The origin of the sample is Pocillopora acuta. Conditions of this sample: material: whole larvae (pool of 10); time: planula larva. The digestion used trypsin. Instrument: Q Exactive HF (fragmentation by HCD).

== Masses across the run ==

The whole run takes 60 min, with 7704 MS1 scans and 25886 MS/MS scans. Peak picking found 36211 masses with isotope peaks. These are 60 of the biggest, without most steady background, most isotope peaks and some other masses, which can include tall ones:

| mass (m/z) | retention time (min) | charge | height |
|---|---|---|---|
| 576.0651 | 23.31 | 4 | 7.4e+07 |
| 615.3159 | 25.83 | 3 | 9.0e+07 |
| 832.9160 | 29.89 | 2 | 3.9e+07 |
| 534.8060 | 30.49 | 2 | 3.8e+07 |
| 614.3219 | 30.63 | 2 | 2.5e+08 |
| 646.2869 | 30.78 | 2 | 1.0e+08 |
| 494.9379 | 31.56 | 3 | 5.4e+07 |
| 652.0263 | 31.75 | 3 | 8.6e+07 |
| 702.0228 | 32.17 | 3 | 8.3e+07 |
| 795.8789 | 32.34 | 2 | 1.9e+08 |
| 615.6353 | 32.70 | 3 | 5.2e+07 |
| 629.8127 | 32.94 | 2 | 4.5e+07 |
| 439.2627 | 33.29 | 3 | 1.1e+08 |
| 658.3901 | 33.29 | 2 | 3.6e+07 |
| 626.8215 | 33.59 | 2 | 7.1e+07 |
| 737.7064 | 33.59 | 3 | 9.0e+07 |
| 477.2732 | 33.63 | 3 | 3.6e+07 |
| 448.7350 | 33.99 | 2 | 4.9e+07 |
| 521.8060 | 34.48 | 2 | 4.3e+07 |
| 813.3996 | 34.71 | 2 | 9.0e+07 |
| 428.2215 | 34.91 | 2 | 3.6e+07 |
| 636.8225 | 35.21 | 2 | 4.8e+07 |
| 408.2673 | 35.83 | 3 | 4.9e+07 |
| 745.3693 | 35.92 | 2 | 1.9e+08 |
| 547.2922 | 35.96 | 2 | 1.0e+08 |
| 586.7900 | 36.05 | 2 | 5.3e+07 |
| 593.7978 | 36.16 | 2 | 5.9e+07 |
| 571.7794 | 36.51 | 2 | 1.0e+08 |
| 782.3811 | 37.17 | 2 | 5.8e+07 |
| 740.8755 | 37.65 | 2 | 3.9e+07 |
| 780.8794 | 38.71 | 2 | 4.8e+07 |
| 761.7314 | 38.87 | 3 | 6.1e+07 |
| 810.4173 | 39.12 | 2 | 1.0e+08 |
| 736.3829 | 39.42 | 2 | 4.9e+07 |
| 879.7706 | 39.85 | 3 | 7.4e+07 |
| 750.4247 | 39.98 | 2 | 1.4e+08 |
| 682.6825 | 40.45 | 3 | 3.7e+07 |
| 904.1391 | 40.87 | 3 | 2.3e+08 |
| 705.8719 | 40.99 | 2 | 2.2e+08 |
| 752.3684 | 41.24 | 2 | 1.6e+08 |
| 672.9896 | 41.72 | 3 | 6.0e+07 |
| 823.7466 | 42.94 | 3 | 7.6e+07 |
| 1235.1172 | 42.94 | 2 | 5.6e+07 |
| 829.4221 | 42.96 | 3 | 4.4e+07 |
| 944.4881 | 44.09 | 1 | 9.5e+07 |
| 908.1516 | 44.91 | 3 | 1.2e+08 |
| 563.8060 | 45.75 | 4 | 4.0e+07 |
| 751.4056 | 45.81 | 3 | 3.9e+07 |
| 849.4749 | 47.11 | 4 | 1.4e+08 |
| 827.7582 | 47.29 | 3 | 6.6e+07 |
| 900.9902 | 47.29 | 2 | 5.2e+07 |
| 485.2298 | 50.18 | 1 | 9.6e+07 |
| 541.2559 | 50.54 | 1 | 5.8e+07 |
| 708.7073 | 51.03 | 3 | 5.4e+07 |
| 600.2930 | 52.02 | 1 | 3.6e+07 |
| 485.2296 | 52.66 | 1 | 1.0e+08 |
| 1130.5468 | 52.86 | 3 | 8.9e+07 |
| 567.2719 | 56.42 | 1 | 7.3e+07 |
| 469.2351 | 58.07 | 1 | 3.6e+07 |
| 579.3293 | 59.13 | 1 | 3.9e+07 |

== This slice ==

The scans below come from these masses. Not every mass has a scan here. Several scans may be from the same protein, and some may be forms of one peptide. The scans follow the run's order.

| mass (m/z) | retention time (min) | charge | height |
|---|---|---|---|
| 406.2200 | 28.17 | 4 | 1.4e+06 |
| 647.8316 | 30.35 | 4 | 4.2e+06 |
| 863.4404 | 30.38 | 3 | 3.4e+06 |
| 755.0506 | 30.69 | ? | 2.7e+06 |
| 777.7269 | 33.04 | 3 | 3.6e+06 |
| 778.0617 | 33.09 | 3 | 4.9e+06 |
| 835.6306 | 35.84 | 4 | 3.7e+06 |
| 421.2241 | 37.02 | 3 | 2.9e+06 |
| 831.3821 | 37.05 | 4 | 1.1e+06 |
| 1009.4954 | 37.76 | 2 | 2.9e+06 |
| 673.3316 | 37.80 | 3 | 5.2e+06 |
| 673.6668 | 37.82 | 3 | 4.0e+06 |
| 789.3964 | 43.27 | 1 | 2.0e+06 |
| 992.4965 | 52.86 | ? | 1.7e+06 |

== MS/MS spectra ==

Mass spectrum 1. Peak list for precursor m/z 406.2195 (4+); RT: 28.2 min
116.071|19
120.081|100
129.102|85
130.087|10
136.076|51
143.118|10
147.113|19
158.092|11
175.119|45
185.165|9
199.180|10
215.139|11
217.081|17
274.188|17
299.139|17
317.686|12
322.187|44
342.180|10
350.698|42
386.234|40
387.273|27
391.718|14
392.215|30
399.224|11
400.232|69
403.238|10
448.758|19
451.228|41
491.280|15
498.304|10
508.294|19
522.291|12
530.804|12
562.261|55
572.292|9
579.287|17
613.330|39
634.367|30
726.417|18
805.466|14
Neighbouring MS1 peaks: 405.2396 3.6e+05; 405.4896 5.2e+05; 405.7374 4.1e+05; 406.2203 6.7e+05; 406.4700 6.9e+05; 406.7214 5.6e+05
Shortlist:
#1 KGFPNRVPFQEFR (confident, 99%)
Source protein: Myosin motor domain-containing protein (pdam_00004233, A0A3M6UH47, Pocillopora damicornis)
Peak annotations: F immonium 120.081; y1-NH3+ 158.092; y1+ 175.119; y2+ 322.187; b6++ 350.698; b7-NH3++ 391.718; b7++ 400.232; b8++ 448.758; y3+ 451.228; b9++ 522.291; y4-NH3+ 562.261; y4+ 579.287

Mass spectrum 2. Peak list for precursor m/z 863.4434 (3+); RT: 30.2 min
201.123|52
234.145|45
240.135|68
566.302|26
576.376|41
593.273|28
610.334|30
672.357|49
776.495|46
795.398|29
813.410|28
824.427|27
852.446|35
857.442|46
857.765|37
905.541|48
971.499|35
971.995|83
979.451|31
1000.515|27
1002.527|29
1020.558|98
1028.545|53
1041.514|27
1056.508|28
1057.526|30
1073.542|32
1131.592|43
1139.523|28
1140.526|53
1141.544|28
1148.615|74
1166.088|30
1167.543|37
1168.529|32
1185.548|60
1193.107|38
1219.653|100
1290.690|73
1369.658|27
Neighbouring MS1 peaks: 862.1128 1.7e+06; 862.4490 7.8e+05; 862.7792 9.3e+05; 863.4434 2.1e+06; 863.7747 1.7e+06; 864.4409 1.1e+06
Shortlist:
#1 EKNAEQLQDELAAQDESITKLSK (confident, 99%)
Source protein: Myosin motor domain-containing protein (pdam_00004233, A0A3M6UH47, Pocillopora damicornis)
Peak annotations: int(SI) 201.123; y2+ 234.145; b2-H2O+ 240.135; y10-NH3++ 566.302; y5+ 576.376; b10++ 593.273; y11++ 610.334; y7+ 776.495; b7-H2O+ 795.398; b7+ 813.410; y15++ 824.427; parent-H2O+++ 857.442; parent-NH3+++ 857.765; y18-NH3++ 1000.515; y9+ 1020.558; y19++ 1073.542; y10-NH3+ 1131.592; y10+ 1148.615; y21++ 1166.088; b10+ 1185.548; y11+ 1219.653; y12+ 1290.690; b12+ 1369.658

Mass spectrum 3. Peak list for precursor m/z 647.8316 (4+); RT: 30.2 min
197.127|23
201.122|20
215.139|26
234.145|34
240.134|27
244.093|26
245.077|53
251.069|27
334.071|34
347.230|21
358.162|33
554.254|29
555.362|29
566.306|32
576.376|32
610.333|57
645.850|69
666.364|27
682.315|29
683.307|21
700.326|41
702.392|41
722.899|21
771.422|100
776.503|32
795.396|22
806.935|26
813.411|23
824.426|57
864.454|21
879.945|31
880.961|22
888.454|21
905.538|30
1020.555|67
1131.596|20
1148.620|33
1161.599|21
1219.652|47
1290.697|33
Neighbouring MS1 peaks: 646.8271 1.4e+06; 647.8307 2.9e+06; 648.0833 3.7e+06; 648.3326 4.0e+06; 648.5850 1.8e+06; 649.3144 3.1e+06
Same neutral mass as scan 2, at another charge and at about the same time. The peaks in common include that scan's y2+, y5+, y9+, y10+, y11+, y11++, y12+ and y15++.
Shortlist:
#1 EKNAEQLQDELAAQDESITKLSK (confident, 99%)
Source protein: Myosin motor domain-containing protein (pdam_00004233, A0A3M6UH47, Pocillopora damicornis)
Peak annotations: int(IT-H2O) 197.127; int(SI) 201.122; int(IT) 215.139; y2+ 234.145; b2-H2O+ 240.134; int(QD) 244.093; int(DE) 245.077; y3+ 347.230; int(DEL) 358.162; b5-H2O+ 554.254; y10-NH3++ 566.306; y5+ 576.376; y11++ 610.333; y12++ 645.850; b6-H2O+ 682.315; b6-NH3+ 683.307; b6+ 700.326; y13++ 702.392; b7-H2O+ 795.396; b7+ 813.411; y15++ 824.426; y16-NH3++ 879.945; y16++ 888.454; y8+ 905.538; y9+ 1020.555; y10-NH3+ 1131.596; y10+ 1148.620; y11+ 1219.652; y12+ 1290.697

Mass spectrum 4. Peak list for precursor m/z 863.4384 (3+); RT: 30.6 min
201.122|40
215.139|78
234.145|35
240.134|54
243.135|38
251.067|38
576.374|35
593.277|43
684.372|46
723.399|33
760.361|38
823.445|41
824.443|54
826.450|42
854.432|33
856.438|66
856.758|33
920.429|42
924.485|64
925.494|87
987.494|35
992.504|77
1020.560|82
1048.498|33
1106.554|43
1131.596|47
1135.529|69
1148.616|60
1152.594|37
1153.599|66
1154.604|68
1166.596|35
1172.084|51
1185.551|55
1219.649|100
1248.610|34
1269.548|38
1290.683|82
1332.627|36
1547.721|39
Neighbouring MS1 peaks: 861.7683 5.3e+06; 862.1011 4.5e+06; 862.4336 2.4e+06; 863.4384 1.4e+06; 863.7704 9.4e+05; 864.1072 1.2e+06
Same neutral mass as scan 3, in a different charge state and at about the same time. Recurring here: scan 3's y2+, y5+, y9+, y10+, y11+ and y12+.
Shortlist:
#1 EKNAEQLQDELAAQDESITKLSK (probable, 90%)
Source protein: Myosin motor domain-containing protein (pdam_00004233, A0A3M6UH47, Pocillopora damicornis)
Peak annotations: y2+ 234.145; b2-H2O+ 240.134; y5+ 576.374; b10++ 593.277; y9+ 1020.560; b19-H2O++ 1048.498; y10-NH3+ 1131.596; y10+ 1148.616; b10+ 1185.551; y11+ 1219.649; y12+ 1290.683

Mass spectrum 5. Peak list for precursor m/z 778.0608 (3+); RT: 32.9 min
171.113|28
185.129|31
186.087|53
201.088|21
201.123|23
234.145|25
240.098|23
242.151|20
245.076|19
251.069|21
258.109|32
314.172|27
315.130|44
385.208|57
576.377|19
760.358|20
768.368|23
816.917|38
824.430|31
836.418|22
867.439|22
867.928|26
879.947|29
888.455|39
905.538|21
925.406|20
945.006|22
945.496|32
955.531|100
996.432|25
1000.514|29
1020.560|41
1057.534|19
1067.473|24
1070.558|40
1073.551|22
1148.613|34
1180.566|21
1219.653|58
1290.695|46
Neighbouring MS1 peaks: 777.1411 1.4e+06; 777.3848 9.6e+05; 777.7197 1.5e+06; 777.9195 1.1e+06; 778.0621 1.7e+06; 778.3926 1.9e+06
Shortlist:
#1 NAEQLQDELAAQDESITKLSK selected as M+1 (confident, 99%)
Source protein: Myosin motor domain-containing protein (pdam_00004233, A0A3M6UH47, Pocillopora damicornis)
Peak annotations: int(LA) 185.129; b2+ 186.087; int(AE) 201.088; int(SI) 201.123; y2+ 234.145; int(EQ-H2O) 240.098; int(QL) 242.151; int(DE) 245.076; int(EQ) 258.109; int(ELA) 314.172; b3+ 315.130; int(ELAA) 385.208; y5+ 576.377; y15++ 824.430; y16-NH3++ 879.947; y16++ 888.455; y8+ 905.538; y17++ 945.006; y18-NH3++ 1000.514; y9+ 1020.560; y19++ 1073.551; y10+ 1148.613; y11+ 1219.653; y12+ 1290.695

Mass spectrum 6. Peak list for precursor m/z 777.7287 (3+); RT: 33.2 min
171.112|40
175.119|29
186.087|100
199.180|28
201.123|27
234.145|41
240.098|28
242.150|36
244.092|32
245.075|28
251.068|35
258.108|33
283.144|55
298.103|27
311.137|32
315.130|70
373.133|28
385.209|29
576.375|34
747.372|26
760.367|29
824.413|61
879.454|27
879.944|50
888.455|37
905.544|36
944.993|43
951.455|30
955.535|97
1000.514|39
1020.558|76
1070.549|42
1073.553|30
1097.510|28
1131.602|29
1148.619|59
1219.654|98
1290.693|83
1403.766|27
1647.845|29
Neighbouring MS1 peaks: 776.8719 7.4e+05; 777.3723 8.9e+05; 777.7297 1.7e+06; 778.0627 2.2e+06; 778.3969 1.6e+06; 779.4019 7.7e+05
Relative to scan 4, the neutral mass is about 257.13 Da lighter. Recurring here: that scan's y2+, y5+, y9+, y10+, y11+ and y12+.
Shortlist:
#1 NAEQLQDELAAQDESITKLSK (confident, 99%)
Source protein: Myosin motor domain-containing protein (pdam_00004233, A0A3M6UH47, Pocillopora damicornis)
Peak annotations: b2+ 186.087; int(SI) 201.123; y2+ 234.145; int(EQ-H2O) 240.098; int(QL) 242.150; int(QD) 244.092; int(DE) 245.075; int(EQ) 258.108; b3-NH3+ 298.103; b3+ 315.130; int(QDE) 373.133; int(ELAA) 385.209; y5+ 576.375; y16-H2O++ 879.454; y16-NH3++ 879.944; y16++ 888.455; y17++ 944.993; y18-NH3++ 1000.514; y9+ 1020.558; y19++ 1073.553; y10-NH3+ 1131.602; y10+ 1148.619; y11+ 1219.654; y12+ 1290.693; y13+ 1403.766; y15+ 1647.845

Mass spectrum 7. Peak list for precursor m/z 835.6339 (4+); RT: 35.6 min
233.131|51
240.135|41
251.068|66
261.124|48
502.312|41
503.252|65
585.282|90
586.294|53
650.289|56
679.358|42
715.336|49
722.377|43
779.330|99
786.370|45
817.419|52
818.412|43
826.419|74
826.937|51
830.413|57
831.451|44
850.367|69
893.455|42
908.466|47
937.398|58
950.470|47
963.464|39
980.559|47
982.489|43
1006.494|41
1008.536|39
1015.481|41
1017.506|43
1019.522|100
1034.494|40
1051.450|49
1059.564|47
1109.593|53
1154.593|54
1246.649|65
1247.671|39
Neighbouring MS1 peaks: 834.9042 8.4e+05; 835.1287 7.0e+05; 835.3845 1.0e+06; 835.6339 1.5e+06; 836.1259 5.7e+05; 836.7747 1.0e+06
Shortlist:
#1 EKLEDQIKDLSEQLDDEEENSAEM(+15.99)QEAR selected as M+2 (probable, 85%)
Source protein: Myosin motor domain-containing protein (pdam_00004233, A0A3M6UH47, Pocillopora damicornis)
Peak annotations: b2-H2O+ 240.135; y4+ 503.252; y5-CH4SO+ 586.294; y5+ 650.289; y6-CH4SO+ 715.336; y6+ 779.330; y7-CH4SO+ 786.370; b14-H2O++ 826.419; y7+ 850.367; y8+ 937.398; y9+ 1051.450

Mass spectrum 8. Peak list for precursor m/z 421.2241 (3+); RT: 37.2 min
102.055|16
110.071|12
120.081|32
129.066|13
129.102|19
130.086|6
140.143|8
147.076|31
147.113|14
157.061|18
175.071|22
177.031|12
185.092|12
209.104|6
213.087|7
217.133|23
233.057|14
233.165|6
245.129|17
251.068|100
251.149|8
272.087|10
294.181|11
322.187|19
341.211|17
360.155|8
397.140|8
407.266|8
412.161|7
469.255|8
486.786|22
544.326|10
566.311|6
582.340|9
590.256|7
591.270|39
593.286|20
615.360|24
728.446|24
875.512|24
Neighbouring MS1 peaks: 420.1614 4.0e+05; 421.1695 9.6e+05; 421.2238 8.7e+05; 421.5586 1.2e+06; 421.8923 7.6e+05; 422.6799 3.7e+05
Shortlist:
#1 SSDPFIAHLFK (confident, 99%)
Source protein: Myosin motor domain-containing protein (pdam_00004233, A0A3M6UH47, Pocillopora damicornis)
Peak annotations: H immonium 110.071; F immonium 120.081; y1-H2O+ 129.102; y1-NH3+ 130.086; a2+ 147.076; y1+ 147.113; b2-H2O+ 157.061; b2+ 175.071; b3-H2O+ 272.087; y2+ 294.181; int(IAH) 322.187; int(DPF) 360.155; y3+ 407.266; int(FIAH) 469.255; y8++ 486.786; y4+ 544.326; int(PFIAH) 566.311; y5+ 615.360; y6+ 728.446; y7+ 875.512

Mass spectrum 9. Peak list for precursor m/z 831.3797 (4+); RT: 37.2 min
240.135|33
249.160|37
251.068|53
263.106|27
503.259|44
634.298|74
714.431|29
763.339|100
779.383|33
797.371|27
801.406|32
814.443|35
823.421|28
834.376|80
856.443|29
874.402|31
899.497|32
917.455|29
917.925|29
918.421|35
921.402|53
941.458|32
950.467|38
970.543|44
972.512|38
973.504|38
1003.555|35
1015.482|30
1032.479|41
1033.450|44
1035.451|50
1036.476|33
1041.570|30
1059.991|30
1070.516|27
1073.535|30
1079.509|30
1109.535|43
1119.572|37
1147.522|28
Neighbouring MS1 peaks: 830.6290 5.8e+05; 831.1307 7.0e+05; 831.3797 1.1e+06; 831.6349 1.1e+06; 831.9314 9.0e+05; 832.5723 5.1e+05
Shortlist:
#1 EKLEDQIKDLSEQLDDEEENSAEMQEAR selected as M+1 (probable, 90%)
Source protein: Myosin motor domain-containing protein (pdam_00004233, A0A3M6UH47, Pocillopora damicornis)
Peak annotations: b2-H2O+ 240.135; y4+ 503.259; y5+ 634.298; y6+ 763.339; y7+ 834.376; b7+ 856.443; y8+ 921.402; b16-H2O++ 941.458; b16++ 950.467; y9+ 1035.451; b18-H2O++ 1070.516; b18++ 1079.509

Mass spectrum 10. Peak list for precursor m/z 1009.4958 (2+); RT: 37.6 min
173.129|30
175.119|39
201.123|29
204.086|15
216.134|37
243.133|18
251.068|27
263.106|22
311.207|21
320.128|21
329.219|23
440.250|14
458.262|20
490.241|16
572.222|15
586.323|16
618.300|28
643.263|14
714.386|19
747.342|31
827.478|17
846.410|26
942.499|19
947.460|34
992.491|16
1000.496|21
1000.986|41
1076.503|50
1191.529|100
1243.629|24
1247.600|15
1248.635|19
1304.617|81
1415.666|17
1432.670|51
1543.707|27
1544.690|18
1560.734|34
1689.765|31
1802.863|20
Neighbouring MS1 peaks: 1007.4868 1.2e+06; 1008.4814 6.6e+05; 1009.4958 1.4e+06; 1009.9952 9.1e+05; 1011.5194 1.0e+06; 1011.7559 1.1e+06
Shortlist:
#1 SKLEQQIDETVEQWER (confident, 99%)
Source protein: Myosin motor domain-containing protein (pdam_00004233, A0A3M6UH47, Pocillopora damicornis)
Peak annotations: int(TV-CO) 173.129; y1+ 175.119; int(TV) 201.123; b2+ 216.134; int(LE) 243.133; b3-H2O+ 311.207; b3+ 329.219; b4-H2O+ 440.250; b4+ 458.262; y3+ 490.241; b5+ 586.323; y4+ 618.300; b6+ 714.386; y5+ 747.342; y6+ 846.410; b8+ 942.499; y7+ 947.460; parent-H2O++ 1000.496; parent-NH3++ 1000.986; y8+ 1076.503; y9+ 1191.529; y10+ 1304.617; y11+ 1432.670; y12-NH3+ 1543.707; y12+ 1560.734; y13+ 1689.765; y14+ 1802.863

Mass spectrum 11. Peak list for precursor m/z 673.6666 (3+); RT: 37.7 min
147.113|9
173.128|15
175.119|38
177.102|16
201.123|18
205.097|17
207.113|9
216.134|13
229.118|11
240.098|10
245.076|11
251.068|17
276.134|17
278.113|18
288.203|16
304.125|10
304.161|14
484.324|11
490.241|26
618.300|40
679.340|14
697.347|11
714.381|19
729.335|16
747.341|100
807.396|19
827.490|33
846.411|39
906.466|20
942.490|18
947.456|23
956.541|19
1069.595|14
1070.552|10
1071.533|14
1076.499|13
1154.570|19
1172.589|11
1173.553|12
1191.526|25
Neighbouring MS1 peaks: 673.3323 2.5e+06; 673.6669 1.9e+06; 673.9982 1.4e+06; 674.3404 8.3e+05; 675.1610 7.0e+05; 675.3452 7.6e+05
Shortlist:
#1 SKLEQQIDETVEQWER selected as M+1 (confident, 99%)
Source protein: Myosin motor domain-containing protein (pdam_00004233, A0A3M6UH47, Pocillopora damicornis)
Peak annotations: int(TV-CO) 173.128; y1+ 175.119; int(TV) 201.123; b2+ 216.134; int(ID) 229.118; int(DE) 245.076; y2+ 304.161; y3+ 490.241; y4+ 618.300; b6-NH3+ 697.347; b6+ 714.381; y5-H2O+ 729.335; y5+ 747.341; y6+ 846.411; b8+ 942.490; y7+ 947.456; b9+ 1071.533; y8+ 1076.499; b10-H2O+ 1154.570; b10+ 1172.589; y9+ 1191.526

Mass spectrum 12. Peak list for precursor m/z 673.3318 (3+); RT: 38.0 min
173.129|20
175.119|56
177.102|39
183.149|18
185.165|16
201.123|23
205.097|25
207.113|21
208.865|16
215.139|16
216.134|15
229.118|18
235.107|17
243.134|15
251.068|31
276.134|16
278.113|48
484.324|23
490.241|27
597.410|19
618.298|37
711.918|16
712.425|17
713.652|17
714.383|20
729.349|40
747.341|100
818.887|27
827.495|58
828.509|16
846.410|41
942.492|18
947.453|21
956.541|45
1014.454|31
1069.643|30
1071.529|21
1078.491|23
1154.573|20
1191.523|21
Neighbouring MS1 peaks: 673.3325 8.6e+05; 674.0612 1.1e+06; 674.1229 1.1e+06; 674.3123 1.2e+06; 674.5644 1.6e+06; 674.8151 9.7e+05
Same neutral mass as scan 10, at another charge and at about the same time. Shared peaks include that scan's b8+, y1+, y3+, y4+, y5+, y6+, y7+ and y9+.
Shortlist:
#1 SKLEQQIDETVEQWER (confident, 99%)
Source protein: Myosin motor domain-containing protein (pdam_00004233, A0A3M6UH47, Pocillopora damicornis)
Peak annotations: y1+ 175.119; b2+ 216.134; y3+ 490.241; y4+ 618.298; b6+ 714.383; y5+ 747.341; y6+ 846.410; b8+ 942.492; y7+ 947.453; b9+ 1071.529; b10-H2O+ 1154.573; y9+ 1191.523

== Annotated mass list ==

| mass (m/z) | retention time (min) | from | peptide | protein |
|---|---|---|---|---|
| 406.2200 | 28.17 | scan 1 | KGFPNRVPFQEFR | Myosin motor domain-containing protein (A0A3M6UH47) |
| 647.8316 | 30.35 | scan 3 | EKNAEQLQDELAAQDESITKLSK | Myosin motor domain-containing protein (A0A3M6UH47) |
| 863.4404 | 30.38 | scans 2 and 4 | EKNAEQLQDELAAQDESITKLSK | Myosin motor domain-containing protein (A0A3M6UH47) |
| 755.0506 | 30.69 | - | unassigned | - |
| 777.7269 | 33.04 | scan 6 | NAEQLQDELAAQDESITKLSK | Myosin motor domain-containing protein (A0A3M6UH47) |
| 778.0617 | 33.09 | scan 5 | NAEQLQDELAAQDESITKLSK selected as M+1 | Myosin motor domain-containing protein (A0A3M6UH47) |
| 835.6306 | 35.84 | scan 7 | EKLEDQIKDLSEQLDDEEENSAEM(+15.99)QEAR selected as M+2 | Myosin motor domain-containing protein (A0A3M6UH47) |
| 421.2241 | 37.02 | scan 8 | SSDPFIAHLFK | Myosin motor domain-containing protein (A0A3M6UH47) |
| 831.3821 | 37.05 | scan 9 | EKLEDQIKDLSEQLDDEEENSAEMQEAR selected as M+1 | Myosin motor domain-containing protein (A0A3M6UH47) |
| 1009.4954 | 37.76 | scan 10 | SKLEQQIDETVEQWER | Myosin motor domain-containing protein (A0A3M6UH47) |
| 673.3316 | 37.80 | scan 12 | SKLEQQIDETVEQWER | Myosin motor domain-containing protein (A0A3M6UH47) |
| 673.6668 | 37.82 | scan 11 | SKLEQQIDETVEQWER selected as M+1 | Myosin motor domain-containing protein (A0A3M6UH47) |
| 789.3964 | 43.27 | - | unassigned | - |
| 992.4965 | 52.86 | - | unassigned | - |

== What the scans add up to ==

- Scans 1, 2, 3, 4, 5, 6, 7, 8, 9, 10, 11 and 12: 6 peptides of Myosin motor domain-containing protein (pdam_00004233, A0A3M6UH47, Pocillopora damicornis). These scans cover residues 606-616, 694-706, 899-926, 958-980 and 1011-1026 of its 1980 residues.